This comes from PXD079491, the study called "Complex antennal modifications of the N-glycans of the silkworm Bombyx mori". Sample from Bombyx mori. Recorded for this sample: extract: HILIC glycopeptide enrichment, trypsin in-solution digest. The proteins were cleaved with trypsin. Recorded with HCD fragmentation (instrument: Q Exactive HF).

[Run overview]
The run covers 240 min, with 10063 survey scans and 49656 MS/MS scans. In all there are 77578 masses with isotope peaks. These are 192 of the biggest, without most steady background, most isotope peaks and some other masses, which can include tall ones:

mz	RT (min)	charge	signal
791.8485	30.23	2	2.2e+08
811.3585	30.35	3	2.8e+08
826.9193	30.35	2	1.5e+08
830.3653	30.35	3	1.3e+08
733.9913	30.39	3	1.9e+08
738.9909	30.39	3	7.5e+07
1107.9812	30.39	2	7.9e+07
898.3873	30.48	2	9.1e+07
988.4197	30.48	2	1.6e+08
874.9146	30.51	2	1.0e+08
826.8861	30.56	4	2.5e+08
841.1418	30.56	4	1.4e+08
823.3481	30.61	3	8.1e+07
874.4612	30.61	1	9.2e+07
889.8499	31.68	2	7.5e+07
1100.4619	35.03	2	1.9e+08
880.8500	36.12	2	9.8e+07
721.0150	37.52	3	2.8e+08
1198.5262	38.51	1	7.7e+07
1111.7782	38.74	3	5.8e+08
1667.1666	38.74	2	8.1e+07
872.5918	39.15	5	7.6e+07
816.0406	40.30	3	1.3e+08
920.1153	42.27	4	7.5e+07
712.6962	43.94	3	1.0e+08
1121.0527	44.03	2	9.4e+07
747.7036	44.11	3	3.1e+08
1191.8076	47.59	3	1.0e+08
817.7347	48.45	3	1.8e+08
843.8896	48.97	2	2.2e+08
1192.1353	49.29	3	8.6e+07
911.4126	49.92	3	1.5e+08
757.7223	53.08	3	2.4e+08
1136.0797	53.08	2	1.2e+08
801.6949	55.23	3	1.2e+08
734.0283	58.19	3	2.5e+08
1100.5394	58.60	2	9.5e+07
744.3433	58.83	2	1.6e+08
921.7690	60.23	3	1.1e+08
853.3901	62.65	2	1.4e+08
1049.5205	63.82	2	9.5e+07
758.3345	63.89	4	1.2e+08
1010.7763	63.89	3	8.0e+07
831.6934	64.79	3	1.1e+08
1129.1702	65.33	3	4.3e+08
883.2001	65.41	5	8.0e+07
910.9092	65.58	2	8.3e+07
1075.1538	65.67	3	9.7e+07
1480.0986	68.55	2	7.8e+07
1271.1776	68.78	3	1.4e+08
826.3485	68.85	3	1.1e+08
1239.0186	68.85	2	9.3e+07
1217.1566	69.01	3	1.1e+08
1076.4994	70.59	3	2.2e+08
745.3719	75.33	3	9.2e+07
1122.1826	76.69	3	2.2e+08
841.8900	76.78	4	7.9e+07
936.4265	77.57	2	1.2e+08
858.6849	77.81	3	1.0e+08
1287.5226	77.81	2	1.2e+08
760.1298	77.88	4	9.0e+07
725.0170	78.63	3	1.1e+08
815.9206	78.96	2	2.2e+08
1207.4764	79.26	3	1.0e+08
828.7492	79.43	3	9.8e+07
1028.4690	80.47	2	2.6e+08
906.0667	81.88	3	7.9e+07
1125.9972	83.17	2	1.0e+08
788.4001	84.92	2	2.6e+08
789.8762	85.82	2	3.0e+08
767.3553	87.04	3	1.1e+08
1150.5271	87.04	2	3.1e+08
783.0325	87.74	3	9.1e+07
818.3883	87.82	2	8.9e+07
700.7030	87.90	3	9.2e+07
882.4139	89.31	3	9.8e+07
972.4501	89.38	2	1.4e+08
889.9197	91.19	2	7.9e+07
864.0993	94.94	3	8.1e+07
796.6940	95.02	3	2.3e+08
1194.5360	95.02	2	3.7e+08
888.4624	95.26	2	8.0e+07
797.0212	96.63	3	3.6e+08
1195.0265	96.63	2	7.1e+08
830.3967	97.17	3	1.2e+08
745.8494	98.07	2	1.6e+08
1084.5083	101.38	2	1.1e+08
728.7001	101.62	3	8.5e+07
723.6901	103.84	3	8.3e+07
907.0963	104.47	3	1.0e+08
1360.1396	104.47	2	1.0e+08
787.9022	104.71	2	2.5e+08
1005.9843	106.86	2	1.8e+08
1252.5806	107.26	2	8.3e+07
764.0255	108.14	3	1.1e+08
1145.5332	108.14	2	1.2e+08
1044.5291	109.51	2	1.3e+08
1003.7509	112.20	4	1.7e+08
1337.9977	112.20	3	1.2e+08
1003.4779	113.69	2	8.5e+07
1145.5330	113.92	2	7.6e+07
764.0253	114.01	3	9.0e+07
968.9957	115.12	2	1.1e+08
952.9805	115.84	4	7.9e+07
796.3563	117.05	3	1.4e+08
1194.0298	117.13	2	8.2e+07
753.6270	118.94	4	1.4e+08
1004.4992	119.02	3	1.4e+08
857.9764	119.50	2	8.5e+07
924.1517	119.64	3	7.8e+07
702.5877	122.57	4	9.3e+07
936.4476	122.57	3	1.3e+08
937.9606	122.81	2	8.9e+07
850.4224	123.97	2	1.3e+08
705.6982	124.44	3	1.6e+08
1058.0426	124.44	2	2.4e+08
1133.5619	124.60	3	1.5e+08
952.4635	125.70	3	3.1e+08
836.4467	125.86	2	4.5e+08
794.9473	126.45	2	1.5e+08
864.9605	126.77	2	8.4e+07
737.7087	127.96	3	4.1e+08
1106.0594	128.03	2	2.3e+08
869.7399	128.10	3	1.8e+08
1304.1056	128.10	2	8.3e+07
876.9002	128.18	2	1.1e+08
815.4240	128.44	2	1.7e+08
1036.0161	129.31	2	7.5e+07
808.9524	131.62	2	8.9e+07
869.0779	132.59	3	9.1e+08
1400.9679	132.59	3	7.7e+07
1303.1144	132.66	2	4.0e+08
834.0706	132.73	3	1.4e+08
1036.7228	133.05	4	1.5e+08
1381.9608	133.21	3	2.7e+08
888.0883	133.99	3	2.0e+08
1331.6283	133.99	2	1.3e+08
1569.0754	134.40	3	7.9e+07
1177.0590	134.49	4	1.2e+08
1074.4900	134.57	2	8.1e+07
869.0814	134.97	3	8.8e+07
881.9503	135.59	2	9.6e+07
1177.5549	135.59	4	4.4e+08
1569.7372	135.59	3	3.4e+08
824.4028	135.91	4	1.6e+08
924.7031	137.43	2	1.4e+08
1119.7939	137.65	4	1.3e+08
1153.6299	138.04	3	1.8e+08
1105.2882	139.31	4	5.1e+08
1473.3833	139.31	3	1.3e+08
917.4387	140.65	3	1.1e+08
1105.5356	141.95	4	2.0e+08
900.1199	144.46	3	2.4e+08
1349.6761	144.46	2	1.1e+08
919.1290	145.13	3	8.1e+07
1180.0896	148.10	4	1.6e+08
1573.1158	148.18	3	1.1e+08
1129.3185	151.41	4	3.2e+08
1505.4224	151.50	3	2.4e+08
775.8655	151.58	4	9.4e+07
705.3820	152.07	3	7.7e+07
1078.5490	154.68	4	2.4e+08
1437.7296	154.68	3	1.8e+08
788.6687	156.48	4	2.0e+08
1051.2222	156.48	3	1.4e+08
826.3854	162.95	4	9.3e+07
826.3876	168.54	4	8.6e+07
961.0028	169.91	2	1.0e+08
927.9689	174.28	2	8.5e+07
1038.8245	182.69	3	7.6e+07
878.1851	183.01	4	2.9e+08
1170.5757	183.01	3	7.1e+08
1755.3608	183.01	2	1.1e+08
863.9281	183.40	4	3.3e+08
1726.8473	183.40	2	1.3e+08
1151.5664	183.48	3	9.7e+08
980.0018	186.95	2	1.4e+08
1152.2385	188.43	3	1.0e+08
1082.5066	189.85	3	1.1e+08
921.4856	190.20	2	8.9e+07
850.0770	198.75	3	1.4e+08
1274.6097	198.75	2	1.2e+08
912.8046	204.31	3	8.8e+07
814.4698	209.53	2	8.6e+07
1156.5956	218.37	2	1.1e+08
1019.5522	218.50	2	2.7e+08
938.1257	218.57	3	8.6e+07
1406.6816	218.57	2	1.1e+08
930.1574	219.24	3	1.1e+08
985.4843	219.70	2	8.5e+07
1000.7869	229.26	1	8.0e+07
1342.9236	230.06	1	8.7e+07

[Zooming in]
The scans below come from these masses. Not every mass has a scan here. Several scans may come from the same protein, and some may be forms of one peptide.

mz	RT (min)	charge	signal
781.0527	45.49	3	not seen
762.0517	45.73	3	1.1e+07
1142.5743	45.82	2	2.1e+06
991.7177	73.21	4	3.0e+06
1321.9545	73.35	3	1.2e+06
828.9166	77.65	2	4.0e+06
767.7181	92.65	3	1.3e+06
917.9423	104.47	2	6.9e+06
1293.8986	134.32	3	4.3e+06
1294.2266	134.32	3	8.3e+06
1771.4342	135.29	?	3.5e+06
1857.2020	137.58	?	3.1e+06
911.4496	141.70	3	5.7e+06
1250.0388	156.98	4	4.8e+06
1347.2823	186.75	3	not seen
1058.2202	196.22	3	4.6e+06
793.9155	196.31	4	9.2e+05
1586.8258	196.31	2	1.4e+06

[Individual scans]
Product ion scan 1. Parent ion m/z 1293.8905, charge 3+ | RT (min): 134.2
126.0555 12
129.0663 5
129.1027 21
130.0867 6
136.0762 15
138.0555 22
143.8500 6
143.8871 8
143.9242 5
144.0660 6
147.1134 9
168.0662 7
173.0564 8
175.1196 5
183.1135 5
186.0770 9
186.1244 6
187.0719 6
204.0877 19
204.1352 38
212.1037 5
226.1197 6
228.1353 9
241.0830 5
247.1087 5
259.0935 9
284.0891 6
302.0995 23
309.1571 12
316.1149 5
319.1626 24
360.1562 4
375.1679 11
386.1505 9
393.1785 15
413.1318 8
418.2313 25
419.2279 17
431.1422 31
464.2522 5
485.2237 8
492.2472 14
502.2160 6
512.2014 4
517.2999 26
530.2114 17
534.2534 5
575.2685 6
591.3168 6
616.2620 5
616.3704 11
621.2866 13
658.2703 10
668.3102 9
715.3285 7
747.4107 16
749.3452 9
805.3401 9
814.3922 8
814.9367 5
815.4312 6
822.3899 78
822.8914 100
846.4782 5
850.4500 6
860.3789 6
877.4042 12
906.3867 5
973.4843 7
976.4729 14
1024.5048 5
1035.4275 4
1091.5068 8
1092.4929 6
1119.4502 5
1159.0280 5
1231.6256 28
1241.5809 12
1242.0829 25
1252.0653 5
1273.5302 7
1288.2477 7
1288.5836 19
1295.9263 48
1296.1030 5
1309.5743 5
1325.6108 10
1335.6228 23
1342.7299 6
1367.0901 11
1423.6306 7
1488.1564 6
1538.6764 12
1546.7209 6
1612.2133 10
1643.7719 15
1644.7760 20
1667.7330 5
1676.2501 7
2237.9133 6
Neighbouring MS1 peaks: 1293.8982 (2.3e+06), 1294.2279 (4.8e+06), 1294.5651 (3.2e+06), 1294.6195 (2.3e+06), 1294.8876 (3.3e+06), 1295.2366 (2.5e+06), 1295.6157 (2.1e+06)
Suggested sequence: DGEEVQFTEIDDADDKGDEQPPNPFDVQQSDSQGK, probability 0.99
Ions assigned: [(147.1134, "y1"), (204.1352, "y2"), (419.2279, "y4"), (534.2534, "y5"), (621.2866, "y6"), (749.3452, "y7"), (877.4042, "y8"), (976.4729, "y9"), (1091.5068, "y10"), (1335.6228, "y12"), (668.3102, "y12++"), (1546.7209, "y14"), (1643.7719, "y15"), (822.3899, "y15++"), (173.0564, "b2"), (302.0995, "b3"), (431.1422, "b4"), (530.2114, "b5"), (658.2703, "b6"), (805.3401, "b7"), (906.3867, "b8"), (1035.4275, "b9"), (129.1027, "y1-H2O"), (130.0867, "y1-NH3"), (186.1244, "y2-H2O"), (860.3789, "y8-NH3"), (1092.4929, "y20-NH3++"), (284.0891, "b3-H2O"), (413.1318, "b4-H2O"), (512.2014, "b5-H2O"), (502.2160, "a5"), (309.1571, "int PPN"), (316.1149, "int GEE"), (360.1562, "int PFD"), (822.8914, "y15++ M+1"), (1644.7760, "y15 M+1")]

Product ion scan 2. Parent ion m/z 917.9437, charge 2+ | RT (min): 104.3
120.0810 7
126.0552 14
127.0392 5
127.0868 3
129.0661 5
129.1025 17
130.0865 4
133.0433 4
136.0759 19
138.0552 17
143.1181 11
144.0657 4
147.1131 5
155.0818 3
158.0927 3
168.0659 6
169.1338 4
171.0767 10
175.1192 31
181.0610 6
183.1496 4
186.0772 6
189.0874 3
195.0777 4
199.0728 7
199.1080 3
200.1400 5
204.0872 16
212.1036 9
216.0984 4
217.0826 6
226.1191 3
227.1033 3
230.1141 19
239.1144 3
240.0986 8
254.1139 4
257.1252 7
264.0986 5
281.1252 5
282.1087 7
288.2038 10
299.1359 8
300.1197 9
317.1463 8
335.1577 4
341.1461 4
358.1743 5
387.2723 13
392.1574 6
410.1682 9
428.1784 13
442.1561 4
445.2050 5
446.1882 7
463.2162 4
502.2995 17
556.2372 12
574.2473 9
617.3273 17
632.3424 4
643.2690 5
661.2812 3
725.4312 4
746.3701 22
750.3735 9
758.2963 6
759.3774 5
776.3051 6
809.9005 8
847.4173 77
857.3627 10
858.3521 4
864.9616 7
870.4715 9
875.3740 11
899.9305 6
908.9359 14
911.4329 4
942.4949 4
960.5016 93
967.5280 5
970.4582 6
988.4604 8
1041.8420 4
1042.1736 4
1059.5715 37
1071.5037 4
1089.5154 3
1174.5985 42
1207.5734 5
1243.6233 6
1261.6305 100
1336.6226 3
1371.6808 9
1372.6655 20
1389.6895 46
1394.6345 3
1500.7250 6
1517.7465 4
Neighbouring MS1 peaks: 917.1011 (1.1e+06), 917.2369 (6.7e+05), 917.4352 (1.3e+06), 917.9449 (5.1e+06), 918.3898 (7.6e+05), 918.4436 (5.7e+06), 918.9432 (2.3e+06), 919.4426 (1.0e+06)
Suggested sequence: ESTQQSDVLTEDDVIR, probability 0.99
Ions assigned: [(175.1192, "y1"), (288.2038, "y2"), (387.2723, "y3"), (502.2995, "y4"), (617.3273, "y5"), (746.3701, "y6"), (847.4173, "y7"), (960.5016, "y8"), (1059.5715, "y9"), (1174.5985, "y10"), (1261.6305, "y11"), (1389.6895, "y12"), (1517.7465, "y13"), (759.3774, "y13++"), (809.9005, "y14++"), (217.0826, "b2"), (446.1882, "b4"), (574.2473, "b5"), (661.2812, "b6"), (776.3051, "b7"), (875.3740, "b8"), (988.4604, "b9"), (1089.5154, "b10"), (158.0927, "y1-NH3"), (942.4949, "y8-H2O"), (1243.6233, "y11-H2O"), (1371.6808, "y12-H2O"), (1372.6655, "y12-NH3"), (1500.7250, "y13-NH3"), (750.3735, "y13-H2O++"), (199.0728, "b2-H2O"), (300.1197, "b3-H2O"), (428.1784, "b4-H2O"), (556.2372, "b5-H2O"), (643.2690, "b6-H2O"), (758.2963, "b7-H2O"), (857.3627, "b8-H2O"), (858.3521, "b8-NH3"), (970.4582, "b9-H2O"), (1071.5037, "b10-H2O"), (189.0874, "a2"), (908.9359, "p-H2O++"), (212.1036, "int TQ-H2O"), (216.0984, "int QS"), (230.1141, "int TQ"), (257.1252, "int QQ"), (299.1359, "int STQ-H2O"), (317.1463, "int STQ"), (358.1743, "int TQQ"), (445.2050, "int STQQ")]

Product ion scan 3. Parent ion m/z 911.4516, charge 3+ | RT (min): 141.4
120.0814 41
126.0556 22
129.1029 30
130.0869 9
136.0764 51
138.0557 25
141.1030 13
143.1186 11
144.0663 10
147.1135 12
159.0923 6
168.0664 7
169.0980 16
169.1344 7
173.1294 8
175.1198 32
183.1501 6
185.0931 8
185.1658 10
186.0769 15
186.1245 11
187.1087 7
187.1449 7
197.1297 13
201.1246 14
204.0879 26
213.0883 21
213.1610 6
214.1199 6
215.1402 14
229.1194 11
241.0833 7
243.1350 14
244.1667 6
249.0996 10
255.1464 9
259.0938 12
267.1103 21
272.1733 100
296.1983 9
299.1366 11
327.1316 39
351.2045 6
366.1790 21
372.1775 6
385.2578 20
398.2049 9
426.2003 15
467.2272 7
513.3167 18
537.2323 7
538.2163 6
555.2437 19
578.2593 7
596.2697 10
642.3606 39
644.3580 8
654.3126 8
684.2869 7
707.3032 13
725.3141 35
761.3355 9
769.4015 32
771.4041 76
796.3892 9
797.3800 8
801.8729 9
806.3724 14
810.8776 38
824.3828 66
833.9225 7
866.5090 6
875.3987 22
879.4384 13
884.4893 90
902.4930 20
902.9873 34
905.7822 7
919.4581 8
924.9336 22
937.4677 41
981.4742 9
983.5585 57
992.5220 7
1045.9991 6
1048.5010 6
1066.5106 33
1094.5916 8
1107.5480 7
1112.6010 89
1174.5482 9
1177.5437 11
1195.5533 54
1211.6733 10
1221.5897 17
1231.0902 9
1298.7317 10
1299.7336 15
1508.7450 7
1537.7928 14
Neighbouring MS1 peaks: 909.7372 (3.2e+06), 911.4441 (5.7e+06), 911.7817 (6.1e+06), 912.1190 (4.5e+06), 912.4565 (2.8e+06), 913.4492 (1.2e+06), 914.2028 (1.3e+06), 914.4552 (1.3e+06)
Suggested sequence: EHVTEEVIEEPDNVEVIEEQIPR, probability 0.99
Ions assigned: [(175.1198, "y1"), (272.1733, "y2"), (385.2578, "y3"), (513.3167, "y4"), (642.3606, "y5"), (771.4041, "y6"), (884.4893, "y7"), (983.5585, "y8"), (1112.6010, "y9"), (1211.6733, "y10"), (1537.7928, "y13"), (769.4015, "y13++"), (833.9225, "y14++"), (267.1103, "b2"), (366.1790, "b3"), (467.2272, "b4"), (596.2697, "b5"), (725.3141, "b6"), (824.3828, "b7"), (937.4677, "b8"), (1066.5106, "b9"), (1195.5533, "b10"), (761.3355, "b13++"), (810.8776, "b14++"), (875.3987, "b15++"), (924.9336, "b16++"), (981.4742, "b17++"), (1045.9991, "b18++"), (1174.5482, "b20++"), (1231.0902, "b21++"), (255.1464, "y2-NH3"), (1094.5916, "y9-H2O"), (249.0996, "b2-H2O"), (578.2593, "b5-H2O"), (707.3032, "b6-H2O"), (806.3724, "b7-H2O"), (919.4581, "b8-H2O"), (1048.5010, "b9-H2O"), (1177.5437, "b10-H2O"), (801.8729, "b14-H2O++"), (796.3892, "a7"), (905.7822, "p-NH3+++"), (173.1294, "int VT-CO"), (185.0931, "int PD-CO"), (185.1658, "int VI-CO"), (186.1245, "int NV-CO"), (201.1246, "int VT"), (213.0883, "int PD"), (213.1610, "int VI"), (214.1199, "int NV"), (229.1194, "int EV"), (241.0833, "int EE-H2O"), (243.1350, "int IE"), (259.0938, "int EE"), (327.1316, "int PDN"), (372.1775, "int IEE"), (426.2003, "int PDNV"), (555.2437, "int PDNVE"), (654.3126, "int PDNVEV")]
Likely also present: ITVSSINDINSFNLER (2+), giving b2 215.1402, y7 879.4384, y8 992.5220, y9 1107.5480, y10 1221.5897, y13 1508.7450

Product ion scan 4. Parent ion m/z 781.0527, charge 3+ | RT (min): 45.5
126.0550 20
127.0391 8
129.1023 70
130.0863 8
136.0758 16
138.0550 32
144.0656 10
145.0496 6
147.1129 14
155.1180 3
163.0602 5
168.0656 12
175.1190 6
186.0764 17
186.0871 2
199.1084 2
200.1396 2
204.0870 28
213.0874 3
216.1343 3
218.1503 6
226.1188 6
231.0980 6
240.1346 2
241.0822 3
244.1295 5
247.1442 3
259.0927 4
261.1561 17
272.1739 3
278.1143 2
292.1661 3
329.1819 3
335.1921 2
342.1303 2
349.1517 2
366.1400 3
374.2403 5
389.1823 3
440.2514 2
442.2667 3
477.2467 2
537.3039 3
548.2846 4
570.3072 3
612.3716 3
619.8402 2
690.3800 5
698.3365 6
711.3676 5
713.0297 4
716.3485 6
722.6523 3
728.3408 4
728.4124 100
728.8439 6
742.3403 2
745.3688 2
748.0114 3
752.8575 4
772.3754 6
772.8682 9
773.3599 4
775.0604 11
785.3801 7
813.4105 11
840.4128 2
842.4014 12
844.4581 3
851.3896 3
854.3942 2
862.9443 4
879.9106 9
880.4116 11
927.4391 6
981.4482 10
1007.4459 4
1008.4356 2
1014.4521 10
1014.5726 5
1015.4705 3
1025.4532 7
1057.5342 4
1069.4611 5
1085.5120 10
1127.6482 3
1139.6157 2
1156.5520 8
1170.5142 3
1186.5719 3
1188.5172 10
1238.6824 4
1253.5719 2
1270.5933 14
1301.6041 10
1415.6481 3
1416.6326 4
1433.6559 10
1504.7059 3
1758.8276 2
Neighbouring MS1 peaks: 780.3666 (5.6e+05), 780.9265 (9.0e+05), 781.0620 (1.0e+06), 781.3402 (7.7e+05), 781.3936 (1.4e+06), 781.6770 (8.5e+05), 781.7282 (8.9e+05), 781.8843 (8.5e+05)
Suggested sequence: EETEKVPTIQESKPSH[+57.0215]ETSK, probability 0.30; else EETEKVPTIQESK[+57.0215]PSHETSK, probability 0.05
These differ only in where the modification sits.
Ions assigned (first sequence): [(147.1129, "y1"), (335.1921, "y3"), (842.4014, "y7"), (1057.5342, "y9"), (1186.5719, "y10"), (862.9443, "y15++"), (259.0927, "b2"), (716.3485, "b6"), (129.1023, "y1-H2O"), (130.0863, "y1-NH3"), (216.1343, "y2-H2O"), (241.0822, "b2-H2O"), (342.1303, "b3-H2O"), (698.3365, "b6-H2O"), (231.0980, "a2"), (775.0604, "p-H2O+++")]

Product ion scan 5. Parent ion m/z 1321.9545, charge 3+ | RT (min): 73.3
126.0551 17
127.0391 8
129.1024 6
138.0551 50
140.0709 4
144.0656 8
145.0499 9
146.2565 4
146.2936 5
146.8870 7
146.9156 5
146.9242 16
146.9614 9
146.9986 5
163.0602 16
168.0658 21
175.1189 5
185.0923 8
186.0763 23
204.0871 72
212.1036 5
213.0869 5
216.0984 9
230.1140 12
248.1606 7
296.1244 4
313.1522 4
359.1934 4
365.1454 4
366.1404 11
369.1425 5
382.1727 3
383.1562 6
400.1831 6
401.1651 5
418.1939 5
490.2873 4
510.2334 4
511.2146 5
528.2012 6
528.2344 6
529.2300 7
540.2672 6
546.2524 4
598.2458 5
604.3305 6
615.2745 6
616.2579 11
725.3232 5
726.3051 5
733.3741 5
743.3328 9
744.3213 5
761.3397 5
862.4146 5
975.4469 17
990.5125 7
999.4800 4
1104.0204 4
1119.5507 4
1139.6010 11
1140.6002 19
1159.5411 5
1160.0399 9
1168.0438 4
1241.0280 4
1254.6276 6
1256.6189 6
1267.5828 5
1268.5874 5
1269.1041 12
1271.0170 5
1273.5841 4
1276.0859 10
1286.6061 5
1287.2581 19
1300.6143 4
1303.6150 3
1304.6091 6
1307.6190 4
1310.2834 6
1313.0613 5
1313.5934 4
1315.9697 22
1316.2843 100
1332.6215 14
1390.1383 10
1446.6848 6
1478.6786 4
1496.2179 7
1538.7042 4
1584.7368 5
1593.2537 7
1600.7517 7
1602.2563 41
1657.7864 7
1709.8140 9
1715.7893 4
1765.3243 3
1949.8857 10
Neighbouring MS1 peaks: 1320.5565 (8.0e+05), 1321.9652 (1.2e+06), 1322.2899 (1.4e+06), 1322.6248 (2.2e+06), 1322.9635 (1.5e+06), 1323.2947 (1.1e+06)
Suggested sequence: unknown

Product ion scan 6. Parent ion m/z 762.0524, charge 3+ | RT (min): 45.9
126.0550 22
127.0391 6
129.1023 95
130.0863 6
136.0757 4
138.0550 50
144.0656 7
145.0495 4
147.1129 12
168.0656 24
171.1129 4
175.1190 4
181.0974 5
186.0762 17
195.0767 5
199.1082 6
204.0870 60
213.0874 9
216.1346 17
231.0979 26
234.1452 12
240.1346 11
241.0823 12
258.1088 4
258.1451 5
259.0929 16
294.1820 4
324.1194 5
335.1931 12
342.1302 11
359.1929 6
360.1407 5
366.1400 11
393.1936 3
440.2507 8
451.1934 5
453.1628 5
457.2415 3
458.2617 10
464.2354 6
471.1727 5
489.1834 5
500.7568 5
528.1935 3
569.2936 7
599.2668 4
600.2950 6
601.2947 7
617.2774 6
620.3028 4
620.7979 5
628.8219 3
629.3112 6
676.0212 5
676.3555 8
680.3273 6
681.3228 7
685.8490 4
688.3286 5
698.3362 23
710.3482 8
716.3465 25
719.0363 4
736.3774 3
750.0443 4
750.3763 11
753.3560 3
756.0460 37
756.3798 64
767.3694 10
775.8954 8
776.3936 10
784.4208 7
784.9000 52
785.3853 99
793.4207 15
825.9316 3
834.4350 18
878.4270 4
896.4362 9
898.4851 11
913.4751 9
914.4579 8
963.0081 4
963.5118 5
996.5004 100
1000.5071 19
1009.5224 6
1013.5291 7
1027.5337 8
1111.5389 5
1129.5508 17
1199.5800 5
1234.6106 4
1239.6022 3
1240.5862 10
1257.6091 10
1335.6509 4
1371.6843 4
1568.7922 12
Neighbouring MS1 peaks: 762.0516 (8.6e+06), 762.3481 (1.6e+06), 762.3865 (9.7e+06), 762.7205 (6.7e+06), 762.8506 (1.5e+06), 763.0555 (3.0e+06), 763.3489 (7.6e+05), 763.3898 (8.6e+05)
Suggested sequence: EETEKVPTIQESKPSHETSK, probability 0.99
Ions assigned: [(147.1129, "y1"), (234.1452, "y2"), (335.1931, "y3"), (464.2354, "y4"), (601.2947, "y5"), (688.3286, "y6"), (785.3853, "y7"), (393.1936, "y7++"), (913.4751, "y8"), (457.2415, "y8++"), (1000.5071, "y9"), (500.7568, "y9++"), (1129.5508, "y10"), (1257.6091, "y11"), (629.3112, "y11++"), (685.8490, "y12++"), (736.3774, "y13++"), (1568.7922, "y14"), (784.9000, "y14++"), (834.4350, "y15++"), (898.4851, "y16++"), (963.0081, "y17++"), (1013.5291, "y18++"), (676.0212, "y18+++"), (719.0363, "y19+++"), (259.0929, "b2"), (360.1407, "b3"), (489.1834, "b4"), (617.2774, "b5"), (716.3465, "b6"), (1027.5337, "b9"), (129.1023, "y1-H2O"), (130.0863, "y1-NH3"), (216.1346, "y2-H2O"), (767.3694, "y7-H2O"), (1111.5389, "y10-H2O"), (1239.6022, "y11-H2O"), (1240.5862, "y11-NH3"), (620.3028, "y11-H2O++"), (620.7979, "y11-NH3++"), (775.8954, "y14-H2O++"), (776.3936, "y14-NH3++"), (241.0823, "b2-H2O"), (342.1302, "b3-H2O"), (471.1727, "b4-H2O"), (599.2668, "b5-H2O"), (698.3362, "b6-H2O"), (896.4362, "b8-H2O"), (1009.5224, "b9-H2O"), (569.2936, "b10-H2O++"), (231.0979, "a2"), (756.0460, "p-H2O+++"), (756.3798, "p-NH3+++"), (171.1129, "int PT-CO"), (181.0974, "int PT-H2O"), (199.1082, "int PT"), (240.1346, "int EK-H2O"), (258.1088, "int QE"), (258.1451, "int EK"), (359.1929, "int TEK"), (440.2507, "int PTIQ"), (451.1934, "int PSHE"), (458.2617, "int TEKV"), (676.3555, "y18+++ M+1"), (963.5118, "y17++ M+1")]

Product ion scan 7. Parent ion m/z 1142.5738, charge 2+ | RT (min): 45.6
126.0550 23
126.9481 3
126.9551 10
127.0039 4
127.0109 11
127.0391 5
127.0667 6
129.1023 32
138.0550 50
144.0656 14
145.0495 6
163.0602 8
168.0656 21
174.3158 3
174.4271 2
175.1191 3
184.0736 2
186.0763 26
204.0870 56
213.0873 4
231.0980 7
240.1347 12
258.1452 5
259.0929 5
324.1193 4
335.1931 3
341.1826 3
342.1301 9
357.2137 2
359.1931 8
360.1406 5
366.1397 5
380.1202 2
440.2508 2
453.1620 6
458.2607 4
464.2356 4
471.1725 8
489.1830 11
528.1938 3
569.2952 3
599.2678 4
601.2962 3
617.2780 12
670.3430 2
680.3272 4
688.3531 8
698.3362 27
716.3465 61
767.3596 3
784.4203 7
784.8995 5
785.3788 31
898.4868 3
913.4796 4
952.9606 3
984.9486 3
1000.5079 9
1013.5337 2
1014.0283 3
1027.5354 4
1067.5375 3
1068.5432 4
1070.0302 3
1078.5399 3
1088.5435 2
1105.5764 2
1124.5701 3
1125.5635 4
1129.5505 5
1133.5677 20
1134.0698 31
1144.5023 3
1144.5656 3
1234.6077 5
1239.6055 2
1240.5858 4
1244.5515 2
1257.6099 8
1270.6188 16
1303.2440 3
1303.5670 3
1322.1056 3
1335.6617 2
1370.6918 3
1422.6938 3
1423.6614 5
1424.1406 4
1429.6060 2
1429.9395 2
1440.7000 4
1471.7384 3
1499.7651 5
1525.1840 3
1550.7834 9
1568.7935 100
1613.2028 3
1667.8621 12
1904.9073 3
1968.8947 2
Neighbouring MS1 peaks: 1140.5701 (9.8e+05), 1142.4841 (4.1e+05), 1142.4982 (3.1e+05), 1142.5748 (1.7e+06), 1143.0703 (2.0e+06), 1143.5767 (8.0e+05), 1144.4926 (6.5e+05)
Same neutral mass as scan 6, in a different charge state and at about the same time. The peaks in common include that scan's y8, y9, y10, y11, y14, y14++, y16++ and y18++.
Suggested sequence: EETEKVPTIQESKPSHETSK, probability 0.99
Ions assigned: [(335.1931, "y3"), (464.2356, "y4"), (601.2962, "y5"), (785.3788, "y7"), (913.4796, "y8"), (1000.5079, "y9"), (1129.5505, "y10"), (1257.6099, "y11"), (1370.6918, "y12"), (1471.7384, "y13"), (1568.7935, "y14"), (784.8995, "y14++"), (1667.8621, "y15"), (898.4868, "y16++"), (1013.5337, "y18++"), (259.0929, "b2"), (360.1406, "b3"), (489.1830, "b4"), (617.2780, "b5"), (716.3465, "b6"), (1027.5354, "b9"), (1499.7651, "b13"), (129.1023, "y1-H2O"), (1239.6055, "y11-H2O"), (1240.5858, "y11-NH3"), (1550.7834, "y14-H2O"), (342.1301, "b3-H2O"), (471.1725, "b4-H2O"), (599.2678, "b5-H2O"), (698.3362, "b6-H2O"), (569.2952, "b10-H2O++"), (231.0980, "a2"), (688.3531, "a6"), (1133.5677, "p-H2O++"), (240.1347, "int EK-H2O"), (258.1452, "int EK"), (341.1826, "int TEK-H2O"), (357.2137, "int EKV"), (359.1931, "int TEK"), (440.2508, "int PTIQ"), (458.2607, "int TEKV"), (1014.0283, "y18++ M+1"), (1134.0698, "p-H2O++ M+1")]

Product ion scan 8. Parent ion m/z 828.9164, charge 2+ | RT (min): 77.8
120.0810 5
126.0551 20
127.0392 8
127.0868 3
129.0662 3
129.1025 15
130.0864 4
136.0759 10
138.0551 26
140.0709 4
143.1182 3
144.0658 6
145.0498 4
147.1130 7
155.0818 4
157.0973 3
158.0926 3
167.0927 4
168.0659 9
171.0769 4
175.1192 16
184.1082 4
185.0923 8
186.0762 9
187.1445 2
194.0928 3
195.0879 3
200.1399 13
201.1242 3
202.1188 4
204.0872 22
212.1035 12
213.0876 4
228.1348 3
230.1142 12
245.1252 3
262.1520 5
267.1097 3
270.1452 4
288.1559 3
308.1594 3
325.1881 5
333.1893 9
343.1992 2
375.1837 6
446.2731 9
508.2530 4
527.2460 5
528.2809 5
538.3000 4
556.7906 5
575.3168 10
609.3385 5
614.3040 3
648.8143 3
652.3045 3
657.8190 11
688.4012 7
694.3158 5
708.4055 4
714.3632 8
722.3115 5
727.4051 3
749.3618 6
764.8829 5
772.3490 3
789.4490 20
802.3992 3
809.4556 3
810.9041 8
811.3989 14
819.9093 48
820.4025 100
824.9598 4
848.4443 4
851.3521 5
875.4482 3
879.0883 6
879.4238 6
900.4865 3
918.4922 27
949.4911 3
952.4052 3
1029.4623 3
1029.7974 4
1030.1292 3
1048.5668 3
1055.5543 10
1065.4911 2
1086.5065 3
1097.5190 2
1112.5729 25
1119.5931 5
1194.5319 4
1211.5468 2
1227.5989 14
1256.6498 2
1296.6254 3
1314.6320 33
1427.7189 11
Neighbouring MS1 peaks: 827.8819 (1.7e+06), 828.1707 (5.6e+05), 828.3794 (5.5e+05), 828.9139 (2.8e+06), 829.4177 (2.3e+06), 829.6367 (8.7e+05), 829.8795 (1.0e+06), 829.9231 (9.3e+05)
Suggested sequence: QTISDGHETIEIASR, probability 0.99
Ions assigned: [(175.1192, "y1"), (262.1520, "y2"), (333.1893, "y3"), (446.2731, "y4"), (575.3168, "y5"), (688.4012, "y6"), (789.4490, "y7"), (918.4922, "y8"), (1055.5543, "y9"), (528.2809, "y9++"), (1112.5729, "y10"), (556.7906, "y10++"), (1227.5989, "y11"), (614.3040, "y11++"), (1314.6320, "y12"), (657.8190, "y12++"), (1427.7189, "y13"), (714.3632, "y13++"), (764.8829, "y14++"), (230.1142, "b2"), (343.1992, "b3"), (158.0926, "y1-NH3"), (245.1252, "y2-NH3"), (900.4865, "y8-H2O"), (1296.6254, "y12-H2O"), (648.8143, "y12-H2O++"), (212.1035, "b2-H2O"), (213.0876, "b2-NH3"), (325.1881, "b3-H2O"), (527.2460, "b5-H2O"), (722.3115, "b7-NH3"), (851.3521, "b8-NH3"), (952.4052, "b9-NH3"), (1065.4911, "b10-NH3"), (1194.5319, "b11-NH3"), (202.1188, "a2"), (819.9093, "p-H2O++"), (820.4025, "p-NH3++"), (167.0927, "int GH-CO"), (195.0879, "int GH"), (201.1242, "int IS"), (267.1097, "int HE")]

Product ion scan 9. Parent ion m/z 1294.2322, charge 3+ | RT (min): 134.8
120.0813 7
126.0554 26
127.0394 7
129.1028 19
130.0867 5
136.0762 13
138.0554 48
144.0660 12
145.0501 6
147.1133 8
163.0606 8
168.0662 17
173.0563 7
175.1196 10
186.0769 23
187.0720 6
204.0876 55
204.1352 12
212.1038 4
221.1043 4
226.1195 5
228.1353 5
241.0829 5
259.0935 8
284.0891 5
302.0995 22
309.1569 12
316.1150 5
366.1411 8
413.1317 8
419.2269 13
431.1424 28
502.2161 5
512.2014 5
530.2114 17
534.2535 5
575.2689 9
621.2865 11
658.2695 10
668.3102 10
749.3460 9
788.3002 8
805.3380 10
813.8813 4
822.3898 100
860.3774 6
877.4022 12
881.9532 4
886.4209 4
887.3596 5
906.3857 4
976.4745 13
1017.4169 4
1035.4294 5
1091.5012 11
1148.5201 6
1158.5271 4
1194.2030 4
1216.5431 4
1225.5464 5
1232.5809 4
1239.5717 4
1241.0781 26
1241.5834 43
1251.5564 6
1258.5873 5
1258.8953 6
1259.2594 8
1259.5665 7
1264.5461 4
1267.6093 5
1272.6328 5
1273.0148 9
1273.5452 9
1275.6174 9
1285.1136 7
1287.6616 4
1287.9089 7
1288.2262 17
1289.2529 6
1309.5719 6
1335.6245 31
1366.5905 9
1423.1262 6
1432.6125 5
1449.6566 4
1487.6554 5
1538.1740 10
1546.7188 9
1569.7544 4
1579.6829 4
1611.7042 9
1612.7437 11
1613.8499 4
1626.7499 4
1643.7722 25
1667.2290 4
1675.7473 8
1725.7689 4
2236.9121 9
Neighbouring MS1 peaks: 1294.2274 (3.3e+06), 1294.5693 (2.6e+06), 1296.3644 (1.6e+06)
Suggested sequence: DGEEVQFTEIDDADDKGDEQPPNPFDVQQSDSQGK picked at isotope +1, probability 0.99
Ions assigned: [(147.1133, "y1"), (204.1352, "y2"), (419.2269, "y4"), (534.2535, "y5"), (621.2865, "y6"), (749.3460, "y7"), (877.4022, "y8"), (976.4745, "y9"), (1091.5012, "y10"), (1335.6245, "y12"), (668.3102, "y12++"), (1449.6566, "y13"), (1546.7188, "y14"), (1643.7722, "y15"), (822.3898, "y15++"), (886.4209, "y16++"), (1158.5271, "y21++"), (1251.5564, "y23++"), (1366.5905, "y25++"), (1423.1262, "y26++"), (1487.6554, "y27++"), (1538.1740, "y28++"), (1611.7042, "y29++"), (1675.7473, "y30++"), (173.0563, "b2"), (302.0995, "b3"), (431.1424, "b4"), (530.2114, "b5"), (658.2695, "b6"), (805.3380, "b7"), (906.3857, "b8"), (1035.4294, "b9"), (1148.5201, "b10"), (2236.9121, "b20"), (129.1028, "y1-H2O"), (130.0867, "y1-NH3"), (860.3774, "y8-NH3"), (1626.7499, "y15-NH3"), (813.8813, "y15-NH3++"), (1667.2290, "y30-NH3++"), (284.0891, "b3-H2O"), (413.1317, "b4-H2O"), (512.2014, "b5-H2O"), (1017.4169, "b9-H2O"), (502.2161, "a5"), (1288.2262, "p-NH3+++"), (187.0720, "int GE"), (212.1038, "int PN"), (226.1195, "int QP"), (228.1353, "int VQ"), (241.0829, "int EE-H2O"), (259.0935, "int EE"), (309.1569, "int PPN"), (316.1150, "int GEE"), (120.0813, "immonium F")]

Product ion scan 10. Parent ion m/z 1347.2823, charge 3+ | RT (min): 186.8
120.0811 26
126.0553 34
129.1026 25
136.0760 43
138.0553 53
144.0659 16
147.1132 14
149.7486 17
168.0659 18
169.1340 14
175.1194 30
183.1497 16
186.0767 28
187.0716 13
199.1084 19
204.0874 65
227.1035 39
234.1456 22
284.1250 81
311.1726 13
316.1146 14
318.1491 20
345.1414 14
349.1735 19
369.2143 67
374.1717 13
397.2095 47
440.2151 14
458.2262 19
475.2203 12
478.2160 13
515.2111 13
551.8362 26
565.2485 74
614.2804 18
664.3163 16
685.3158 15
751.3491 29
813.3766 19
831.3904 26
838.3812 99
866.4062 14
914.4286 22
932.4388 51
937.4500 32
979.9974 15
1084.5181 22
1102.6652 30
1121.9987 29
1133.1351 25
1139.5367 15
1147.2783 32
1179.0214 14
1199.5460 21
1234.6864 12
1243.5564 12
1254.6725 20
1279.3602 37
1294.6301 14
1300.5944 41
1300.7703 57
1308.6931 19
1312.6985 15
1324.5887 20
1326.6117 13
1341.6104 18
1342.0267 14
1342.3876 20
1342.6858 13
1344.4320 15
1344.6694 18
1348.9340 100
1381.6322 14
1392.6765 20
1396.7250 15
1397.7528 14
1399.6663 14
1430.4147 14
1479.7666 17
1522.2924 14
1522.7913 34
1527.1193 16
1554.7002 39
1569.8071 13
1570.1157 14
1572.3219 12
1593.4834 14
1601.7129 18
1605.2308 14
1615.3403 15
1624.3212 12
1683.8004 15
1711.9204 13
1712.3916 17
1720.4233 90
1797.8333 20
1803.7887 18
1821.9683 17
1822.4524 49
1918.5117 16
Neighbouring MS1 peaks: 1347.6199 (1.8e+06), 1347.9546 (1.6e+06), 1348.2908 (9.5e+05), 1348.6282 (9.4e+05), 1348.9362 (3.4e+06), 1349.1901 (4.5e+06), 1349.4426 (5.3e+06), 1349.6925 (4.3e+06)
Suggested sequence: LSADAPEFTPSYLYQNPVNESDSDVTDFVSSVSEDSK, probability 0.99
Ions assigned: [(147.1132, "y1"), (234.1456, "y2"), (349.1735, "y3"), (478.2160, "y4"), (565.2485, "y5"), (664.3163, "y6"), (751.3491, "y7"), (838.3812, "y8"), (937.4500, "y9"), (1084.5181, "y10"), (1199.5460, "y11"), (1300.5944, "y12"), (1399.6663, "y13"), (1601.7129, "y15"), (1803.7887, "y17"), (1121.9987, "y21++"), (1179.0214, "y22++"), (1324.5887, "y24++"), (1554.7002, "y28++"), (1605.2308, "y29++"), (458.2262, "b5"), (831.3904, "b8"), (932.4388, "b9"), (1392.6765, "b13"), (1683.8004, "b15"), (1797.8333, "b16"), (129.1026, "y1-H2O"), (440.2151, "b5-H2O"), (813.3766, "b8-H2O"), (914.4286, "b9-H2O"), (1341.6104, "p-NH3+++"), (284.1250, "int DAP"), (311.1726, "int NPV"), (345.1414, "int SADA"), (374.1717, "int PEF"), (475.2203, "int PEFT"), (120.0811, "immonium F"), (136.0760, "immonium Y")]

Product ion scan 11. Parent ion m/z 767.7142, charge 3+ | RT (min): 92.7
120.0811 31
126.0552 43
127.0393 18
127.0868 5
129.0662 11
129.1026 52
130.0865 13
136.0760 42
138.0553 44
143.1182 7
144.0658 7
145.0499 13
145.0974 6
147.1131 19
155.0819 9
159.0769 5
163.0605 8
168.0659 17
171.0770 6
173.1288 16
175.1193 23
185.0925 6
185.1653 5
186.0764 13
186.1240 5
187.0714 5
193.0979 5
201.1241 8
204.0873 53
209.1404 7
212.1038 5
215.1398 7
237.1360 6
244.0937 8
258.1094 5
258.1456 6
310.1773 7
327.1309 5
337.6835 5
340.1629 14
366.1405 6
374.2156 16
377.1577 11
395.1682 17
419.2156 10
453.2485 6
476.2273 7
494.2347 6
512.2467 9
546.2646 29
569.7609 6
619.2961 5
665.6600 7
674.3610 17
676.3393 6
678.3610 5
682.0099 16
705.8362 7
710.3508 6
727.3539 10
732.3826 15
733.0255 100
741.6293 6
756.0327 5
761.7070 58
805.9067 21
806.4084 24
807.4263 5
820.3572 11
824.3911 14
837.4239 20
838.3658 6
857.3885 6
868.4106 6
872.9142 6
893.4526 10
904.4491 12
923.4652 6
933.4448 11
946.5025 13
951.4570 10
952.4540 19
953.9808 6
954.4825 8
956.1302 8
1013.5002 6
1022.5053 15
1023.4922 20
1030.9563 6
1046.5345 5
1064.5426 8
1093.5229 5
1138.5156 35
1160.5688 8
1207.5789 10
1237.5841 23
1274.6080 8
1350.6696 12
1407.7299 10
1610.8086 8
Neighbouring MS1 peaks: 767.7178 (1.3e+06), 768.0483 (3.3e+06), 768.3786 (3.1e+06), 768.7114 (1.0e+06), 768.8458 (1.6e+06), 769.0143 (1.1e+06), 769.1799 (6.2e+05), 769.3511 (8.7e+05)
Suggested sequence: EQHVDQTLLVDADYKGDQAR, probability 0.99
Ions assigned: [(175.1193, "y1"), (374.2156, "y3"), (546.2646, "y5"), (674.3610, "y6"), (337.6835, "y6++"), (837.4239, "y7"), (419.2156, "y7++"), (952.4540, "y8"), (1023.4922, "y9"), (512.2467, "y9++"), (1138.5156, "y10"), (569.7609, "y10++"), (1237.5841, "y11"), (619.2961, "y11++"), (1350.6696, "y12"), (732.3826, "y13++"), (904.4491, "y16++"), (953.9808, "y17++"), (1022.5053, "y18++"), (682.0099, "y18+++"), (258.1094, "b2"), (395.1682, "b3"), (494.2347, "b4"), (838.3658, "b7"), (951.4570, "b8"), (476.2273, "b8++"), (1064.5426, "b9"), (1013.5002, "y18-H2O++"), (377.1577, "b3-H2O"), (820.3572, "b7-H2O"), (933.4448, "b8-H2O"), (1046.5345, "b9-H2O"), (923.4652, "a8"), (761.7070, "p-H2O+++"), (136.0760, "immonium Y"), (954.4825, "y17++ M+1")]

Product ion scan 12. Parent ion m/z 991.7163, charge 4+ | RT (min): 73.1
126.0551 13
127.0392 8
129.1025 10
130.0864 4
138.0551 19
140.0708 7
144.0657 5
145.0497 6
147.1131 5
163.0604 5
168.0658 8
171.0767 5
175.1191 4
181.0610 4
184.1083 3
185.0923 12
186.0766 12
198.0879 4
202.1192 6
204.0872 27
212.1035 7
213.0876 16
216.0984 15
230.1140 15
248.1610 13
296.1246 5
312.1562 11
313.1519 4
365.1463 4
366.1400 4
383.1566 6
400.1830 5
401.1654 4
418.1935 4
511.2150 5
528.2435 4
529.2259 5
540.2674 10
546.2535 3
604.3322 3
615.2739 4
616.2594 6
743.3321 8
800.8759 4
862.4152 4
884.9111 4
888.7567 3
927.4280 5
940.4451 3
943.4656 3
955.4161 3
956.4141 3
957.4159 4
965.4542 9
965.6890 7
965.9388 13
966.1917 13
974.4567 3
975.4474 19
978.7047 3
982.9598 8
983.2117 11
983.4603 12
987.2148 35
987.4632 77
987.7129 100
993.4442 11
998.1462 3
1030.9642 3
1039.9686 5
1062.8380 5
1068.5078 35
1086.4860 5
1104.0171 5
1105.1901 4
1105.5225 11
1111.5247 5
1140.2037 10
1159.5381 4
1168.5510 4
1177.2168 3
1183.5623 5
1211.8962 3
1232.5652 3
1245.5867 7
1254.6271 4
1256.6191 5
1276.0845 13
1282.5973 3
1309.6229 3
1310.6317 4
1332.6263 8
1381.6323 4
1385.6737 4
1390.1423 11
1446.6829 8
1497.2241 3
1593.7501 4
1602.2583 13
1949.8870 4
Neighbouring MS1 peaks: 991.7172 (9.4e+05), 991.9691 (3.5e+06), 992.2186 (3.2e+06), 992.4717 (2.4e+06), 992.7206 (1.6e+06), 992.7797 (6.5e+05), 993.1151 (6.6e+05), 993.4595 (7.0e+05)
Suggested sequence: no reliable match

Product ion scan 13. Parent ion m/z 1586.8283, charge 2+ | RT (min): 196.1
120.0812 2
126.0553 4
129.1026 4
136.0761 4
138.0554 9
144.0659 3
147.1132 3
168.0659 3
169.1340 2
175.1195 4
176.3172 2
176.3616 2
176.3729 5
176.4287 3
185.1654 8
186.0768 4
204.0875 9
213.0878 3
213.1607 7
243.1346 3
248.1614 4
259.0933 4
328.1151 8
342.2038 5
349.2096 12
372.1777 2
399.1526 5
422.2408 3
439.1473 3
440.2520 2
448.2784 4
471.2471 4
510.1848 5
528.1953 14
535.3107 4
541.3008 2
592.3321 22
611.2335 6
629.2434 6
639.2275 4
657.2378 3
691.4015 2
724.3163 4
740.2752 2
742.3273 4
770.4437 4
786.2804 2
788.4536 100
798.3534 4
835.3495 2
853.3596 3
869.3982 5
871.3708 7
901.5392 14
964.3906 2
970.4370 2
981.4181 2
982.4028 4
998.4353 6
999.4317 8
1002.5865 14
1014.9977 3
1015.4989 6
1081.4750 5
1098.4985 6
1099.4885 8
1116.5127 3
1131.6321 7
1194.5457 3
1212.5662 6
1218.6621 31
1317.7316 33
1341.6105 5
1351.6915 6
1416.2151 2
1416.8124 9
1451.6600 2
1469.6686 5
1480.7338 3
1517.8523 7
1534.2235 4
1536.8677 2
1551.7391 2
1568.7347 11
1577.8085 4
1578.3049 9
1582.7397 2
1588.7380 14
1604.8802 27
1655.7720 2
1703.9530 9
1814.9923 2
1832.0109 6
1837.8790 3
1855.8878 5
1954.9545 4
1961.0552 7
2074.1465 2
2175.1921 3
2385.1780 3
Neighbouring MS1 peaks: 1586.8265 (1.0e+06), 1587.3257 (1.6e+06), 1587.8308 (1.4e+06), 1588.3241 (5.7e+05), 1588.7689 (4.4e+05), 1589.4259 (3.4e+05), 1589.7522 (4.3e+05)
Suggested sequence: VIEEPDDAETLEQVSTVVSETLPVGSVTTK, probability 0.99
Ions assigned: [(147.1132, "y1"), (248.1614, "y2"), (349.2096, "y3"), (448.2784, "y4"), (535.3107, "y5"), (592.3321, "y6"), (691.4015, "y7"), (788.4536, "y8"), (901.5392, "y9"), (1002.5865, "y10"), (1131.6321, "y11"), (1218.6621, "y12"), (1317.7316, "y13"), (1416.8124, "y14"), (1517.8523, "y15"), (1604.8802, "y16"), (1703.9530, "y17"), (1832.0109, "y18"), (1961.0552, "y19"), (2074.1465, "y20"), (2175.1921, "y21"), (1351.6915, "y26++"), (1416.2151, "y27++"), (1480.7338, "y28++"), (213.1607, "b2"), (342.2038, "b3"), (471.2471, "b4"), (798.3534, "b7"), (869.3982, "b8"), (998.4353, "b9"), (1099.4885, "b10"), (1212.5662, "b11"), (1341.6105, "b12"), (1469.6686, "b13"), (1568.7347, "b14"), (1655.7720, "b15"), (1855.8878, "b17"), (1954.9545, "b18"), (2385.1780, "b22"), (129.1026, "y1-H2O"), (770.4437, "y8-H2O"), (1814.9923, "y18-NH3"), (1081.4750, "b10-H2O"), (1451.6600, "b13-H2O"), (1837.8790, "b17-H2O"), (185.1654, "a2"), (970.4370, "a9"), (1577.8085, "p-H2O++"), (1578.3049, "p-NH3++"), (213.0878, "int PD"), (243.1346, "int IE"), (259.0933, "int EE"), (328.1151, "int PDD"), (372.1777, "int IEE"), (399.1526, "int PDDA"), (440.2520, "int PVGSV"), (528.1953, "int PDDAE"), (541.3008, "int PVGSVT"), (629.2434, "int PDDAET"), (999.4317, "b9 M+1")]

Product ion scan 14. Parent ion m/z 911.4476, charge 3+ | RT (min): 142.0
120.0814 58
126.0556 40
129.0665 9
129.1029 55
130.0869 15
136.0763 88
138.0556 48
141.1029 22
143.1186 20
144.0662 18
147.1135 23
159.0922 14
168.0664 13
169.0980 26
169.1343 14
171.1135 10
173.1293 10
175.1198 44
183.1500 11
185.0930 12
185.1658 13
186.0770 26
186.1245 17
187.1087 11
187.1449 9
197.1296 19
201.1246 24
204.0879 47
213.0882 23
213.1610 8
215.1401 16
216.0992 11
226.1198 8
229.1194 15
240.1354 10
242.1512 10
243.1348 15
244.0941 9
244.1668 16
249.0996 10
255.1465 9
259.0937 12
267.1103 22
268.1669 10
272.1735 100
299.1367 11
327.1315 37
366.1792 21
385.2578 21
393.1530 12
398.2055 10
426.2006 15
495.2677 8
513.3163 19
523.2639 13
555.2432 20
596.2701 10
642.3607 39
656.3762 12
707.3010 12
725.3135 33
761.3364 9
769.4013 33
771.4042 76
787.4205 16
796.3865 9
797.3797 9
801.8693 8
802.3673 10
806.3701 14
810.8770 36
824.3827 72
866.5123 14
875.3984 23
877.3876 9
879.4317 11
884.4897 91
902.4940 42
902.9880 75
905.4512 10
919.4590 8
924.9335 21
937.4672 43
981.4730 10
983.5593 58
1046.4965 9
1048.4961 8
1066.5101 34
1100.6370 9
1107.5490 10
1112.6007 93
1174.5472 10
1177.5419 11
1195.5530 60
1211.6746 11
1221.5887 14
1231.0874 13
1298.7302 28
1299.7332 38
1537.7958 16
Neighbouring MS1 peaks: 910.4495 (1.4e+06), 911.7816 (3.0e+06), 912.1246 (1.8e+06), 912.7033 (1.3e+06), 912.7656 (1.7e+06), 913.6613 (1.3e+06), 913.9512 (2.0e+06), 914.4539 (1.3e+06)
The same precursor as scan 3. Shared peaks include scan 3's y5, y6, y7, y8, y9, y10, y13 and y13++.
Suggested sequence: EHVTEEVIEEPDNVEVIEEQIPR, probability 0.99
Ions assigned: [(175.1198, "y1"), (272.1735, "y2"), (385.2578, "y3"), (513.3163, "y4"), (642.3607, "y5"), (771.4042, "y6"), (884.4897, "y7"), (983.5593, "y8"), (1112.6007, "y9"), (1211.6746, "y10"), (1537.7958, "y13"), (769.4013, "y13++"), (267.1103, "b2"), (366.1792, "b3"), (596.2701, "b5"), (725.3135, "b6"), (824.3827, "b7"), (937.4672, "b8"), (1066.5101, "b9"), (1195.5530, "b10"), (761.3364, "b13++"), (810.8770, "b14++"), (875.3984, "b15++"), (924.9335, "b16++"), (981.4730, "b17++"), (1174.5472, "b20++"), (1231.0874, "b21++"), (255.1465, "y2-NH3"), (249.0996, "b2-H2O"), (707.3010, "b6-H2O"), (806.3701, "b7-H2O"), (919.4590, "b8-H2O"), (1048.4961, "b9-H2O"), (1177.5419, "b10-H2O"), (801.8693, "b14-H2O++"), (802.3673, "b14-NH3++"), (796.3865, "a7"), (905.4512, "p-H2O+++"), (173.1293, "int VT-CO"), (185.0930, "int PD-CO"), (185.1658, "int VI-CO"), (201.1246, "int VT"), (213.0882, "int PD"), (213.1610, "int VI"), (215.1401, "int IE-CO"), (229.1194, "int EV"), (242.1512, "int QI"), (243.1348, "int IE"), (259.0937, "int EE"), (327.1315, "int PDN"), (426.2006, "int PDNV"), (555.2432, "int PDNVE")]

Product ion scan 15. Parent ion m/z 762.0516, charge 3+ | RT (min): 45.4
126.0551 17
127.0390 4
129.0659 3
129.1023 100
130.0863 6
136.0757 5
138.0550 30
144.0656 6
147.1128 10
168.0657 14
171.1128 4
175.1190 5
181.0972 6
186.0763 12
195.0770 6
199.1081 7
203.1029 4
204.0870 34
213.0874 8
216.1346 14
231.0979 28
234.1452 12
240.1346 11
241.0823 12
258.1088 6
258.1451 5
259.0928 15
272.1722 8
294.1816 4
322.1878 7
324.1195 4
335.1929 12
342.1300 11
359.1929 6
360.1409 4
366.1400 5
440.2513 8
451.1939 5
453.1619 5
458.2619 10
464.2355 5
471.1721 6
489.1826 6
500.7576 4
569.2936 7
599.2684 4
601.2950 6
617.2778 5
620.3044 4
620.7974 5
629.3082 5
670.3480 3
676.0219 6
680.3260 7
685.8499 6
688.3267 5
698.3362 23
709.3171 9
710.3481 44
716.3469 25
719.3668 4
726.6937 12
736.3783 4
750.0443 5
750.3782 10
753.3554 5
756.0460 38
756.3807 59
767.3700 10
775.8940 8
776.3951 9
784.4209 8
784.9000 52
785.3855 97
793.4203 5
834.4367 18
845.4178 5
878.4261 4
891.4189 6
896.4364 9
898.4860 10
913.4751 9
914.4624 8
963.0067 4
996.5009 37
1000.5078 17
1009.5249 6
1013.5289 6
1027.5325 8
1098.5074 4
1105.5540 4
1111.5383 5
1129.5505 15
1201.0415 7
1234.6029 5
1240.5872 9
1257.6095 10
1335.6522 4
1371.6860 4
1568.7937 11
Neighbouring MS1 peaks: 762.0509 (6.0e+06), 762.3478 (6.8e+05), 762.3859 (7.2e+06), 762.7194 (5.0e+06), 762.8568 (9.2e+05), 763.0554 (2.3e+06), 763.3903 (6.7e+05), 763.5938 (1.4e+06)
Same neutral mass as scan 7, in a different charge state and at about the same time. Shared peaks include scan 7's y8, y9, y10, y11, y14, y14++, y16++ and y18++.
Suggested sequence: EETEKVPTIQESKPSHETSK, probability 0.99
Ions assigned: [(147.1128, "y1"), (234.1452, "y2"), (335.1929, "y3"), (464.2355, "y4"), (601.2950, "y5"), (688.3267, "y6"), (785.3855, "y7"), (913.4751, "y8"), (1000.5078, "y9"), (500.7576, "y9++"), (1129.5505, "y10"), (1257.6095, "y11"), (629.3082, "y11++"), (685.8499, "y12++"), (736.3783, "y13++"), (1568.7937, "y14"), (784.9000, "y14++"), (834.4367, "y15++"), (898.4860, "y16++"), (963.0067, "y17++"), (1013.5289, "y18++"), (676.0219, "y18+++"), (259.0928, "b2"), (360.1409, "b3"), (489.1826, "b4"), (617.2778, "b5"), (716.3469, "b6"), (1027.5325, "b9"), (750.3782, "b13++"), (129.1023, "y1-H2O"), (130.0863, "y1-NH3"), (216.1346, "y2-H2O"), (767.3700, "y7-H2O"), (1111.5383, "y10-H2O"), (1240.5872, "y11-NH3"), (620.3044, "y11-H2O++"), (620.7974, "y11-NH3++"), (775.8940, "y14-H2O++"), (776.3951, "y14-NH3++"), (241.0823, "b2-H2O"), (342.1300, "b3-H2O"), (471.1721, "b4-H2O"), (599.2684, "b5-H2O"), (698.3362, "b6-H2O"), (896.4364, "b8-H2O"), (1009.5249, "b9-H2O"), (569.2936, "b10-H2O++"), (231.0979, "a2"), (756.0460, "p-H2O+++"), (756.3807, "p-NH3+++"), (171.1128, "int PT-CO"), (181.0972, "int PT-H2O"), (199.1081, "int PT"), (240.1346, "int EK-H2O"), (258.1088, "int QE"), (258.1451, "int EK"), (359.1929, "int TEK"), (440.2513, "int PTIQ"), (451.1939, "int PSHE"), (458.2619, "int TEKV")]

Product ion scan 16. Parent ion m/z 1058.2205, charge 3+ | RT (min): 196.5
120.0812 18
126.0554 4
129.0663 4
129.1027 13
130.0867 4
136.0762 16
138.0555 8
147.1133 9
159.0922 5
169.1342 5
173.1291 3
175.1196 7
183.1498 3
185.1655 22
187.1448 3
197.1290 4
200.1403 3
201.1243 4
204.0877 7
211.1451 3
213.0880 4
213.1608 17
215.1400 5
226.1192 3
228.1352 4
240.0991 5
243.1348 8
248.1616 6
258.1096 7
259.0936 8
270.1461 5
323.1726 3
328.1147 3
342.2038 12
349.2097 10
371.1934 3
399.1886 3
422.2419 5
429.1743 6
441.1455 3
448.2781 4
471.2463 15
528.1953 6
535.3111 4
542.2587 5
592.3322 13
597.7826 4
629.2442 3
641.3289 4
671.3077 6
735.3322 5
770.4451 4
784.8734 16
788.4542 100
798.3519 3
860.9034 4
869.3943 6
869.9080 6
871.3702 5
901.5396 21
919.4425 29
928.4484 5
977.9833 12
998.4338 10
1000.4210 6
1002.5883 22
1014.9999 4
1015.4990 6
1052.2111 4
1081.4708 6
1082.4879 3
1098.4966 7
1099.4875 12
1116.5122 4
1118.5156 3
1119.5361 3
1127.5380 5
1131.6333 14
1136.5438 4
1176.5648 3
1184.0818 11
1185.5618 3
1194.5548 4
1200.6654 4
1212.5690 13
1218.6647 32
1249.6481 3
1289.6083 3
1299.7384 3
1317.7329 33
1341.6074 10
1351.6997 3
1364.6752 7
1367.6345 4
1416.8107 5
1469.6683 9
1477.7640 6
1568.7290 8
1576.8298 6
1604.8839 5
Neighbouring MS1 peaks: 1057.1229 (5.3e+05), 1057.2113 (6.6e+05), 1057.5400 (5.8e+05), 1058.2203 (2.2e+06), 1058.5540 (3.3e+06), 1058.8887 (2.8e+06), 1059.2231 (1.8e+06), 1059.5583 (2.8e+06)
Same neutral mass as scan 13, in a different charge state and at about the same time. Recurring here: scan 13's y9, y10, y11, y12, y13, y14, y16 and y26++.
Suggested sequence: VIEEPDDAETLEQVSTVVSETLPVGSVTTK, probability 0.99
Ions assigned: [(147.1133, "y1"), (248.1616, "y2"), (349.2097, "y3"), (448.2781, "y4"), (535.3111, "y5"), (592.3322, "y6"), (788.4542, "y8"), (901.5396, "y9"), (1002.5883, "y10"), (1131.6333, "y11"), (1218.6647, "y12"), (1317.7329, "y13"), (1416.8107, "y14"), (1604.8839, "y16"), (1351.6997, "y26++"), (213.1608, "b2"), (342.2038, "b3"), (471.2463, "b4"), (798.3519, "b7"), (869.3943, "b8"), (998.4338, "b9"), (1099.4875, "b10"), (1212.5690, "b11"), (1341.6074, "b12"), (1469.6683, "b13"), (1568.7290, "b14"), (129.1027, "y1-H2O"), (130.0867, "y1-NH3"), (770.4451, "y8-H2O"), (1081.4708, "b10-H2O"), (1194.5548, "b11-H2O"), (185.1655, "a2"), (1052.2111, "p-H2O+++"), (169.1342, "int PV-CO"), (173.1291, "int TV-CO"), (183.1498, "int LP-CO"), (187.1448, "int TL-CO"), (197.1290, "int PV"), (200.1403, "int QV-CO"), (201.1243, "int TV"), (211.1451, "int LP"), (213.0880, "int PD"), (215.1400, "int TL"), (228.1352, "int QV"), (240.0991, "int EQ-H2O"), (243.1348, "int IE"), (258.1096, "int EQ"), (259.0936, "int EE"), (328.1147, "int PDD"), (371.1934, "int LEQ"), (528.1953, "int PDDAE"), (629.2442, "int PDDAET")]

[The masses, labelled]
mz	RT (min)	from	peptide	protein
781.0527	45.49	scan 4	EETEKVPTIQESKPSH[+57.0215]ETSK (only a guess)	Nesprin-1 (A0A8R2LZE5), if the peptide is right
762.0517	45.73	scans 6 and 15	EETEKVPTIQESKPSHETSK	Nesprin-1 (A0A8R2LZE5)
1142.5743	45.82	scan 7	EETEKVPTIQESKPSHETSK	Nesprin-1 (A0A8R2LZE5)
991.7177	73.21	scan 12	unknown	-
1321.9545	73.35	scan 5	unknown	-
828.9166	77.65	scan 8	QTISDGHETIEIASR	Nesprin-1 (A0A8R2LZE5)
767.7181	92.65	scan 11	EQHVDQTLLVDADYKGDQAR	Nesprin-1 (A0A8R2LZE5)
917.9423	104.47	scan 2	ESTQQSDVLTEDDVIR	Nesprin-1 (A0A8R2LZE5)
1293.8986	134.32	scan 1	DGEEVQFTEIDDADDKGDEQPPNPFDVQQSDSQGK	Nesprin-1 (A0A8R2LZE5)
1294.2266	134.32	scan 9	DGEEVQFTEIDDADDKGDEQPPNPFDVQQSDSQGK picked at isotope +1	Nesprin-1 (A0A8R2LZE5)
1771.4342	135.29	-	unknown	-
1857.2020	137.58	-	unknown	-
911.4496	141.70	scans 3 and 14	EHVTEEVIEEPDNVEVIEEQIPR	Nesprin-1 (A0A8R2LZE5)
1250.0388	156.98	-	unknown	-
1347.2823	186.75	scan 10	LSADAPEFTPSYLYQNPVNESDSDVTDFVSSVSEDSK	Nesprin-1 (A0A8R2LZE5)
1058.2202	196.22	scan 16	VIEEPDDAETLEQVSTVVSETLPVGSVTTK	Nesprin-1 (A0A8R2LZE5)
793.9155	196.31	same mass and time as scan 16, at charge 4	VIEEPDDAETLEQVSTVVSETLPVGSVTTK	Nesprin-1 (A0A8R2LZE5)
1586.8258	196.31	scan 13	VIEEPDDAETLEQVSTVVSETLPVGSVTTK	Nesprin-1 (A0A8R2LZE5)

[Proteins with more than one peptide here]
- Scans 1, 2, 3, 6, 7, 8, 9, 10, 11, 13, 14, 15 and 16: 8 peptides of Nesprin-1 (A0A8R2LZE5). These scans cover residues 10201-10237, 11500-11515, 11648-11667, 11748-11762, 11767-11786, 11974-11996, 12003-12037 and 12294-12323 of its 16960 residues. Scan 4 may belong here too.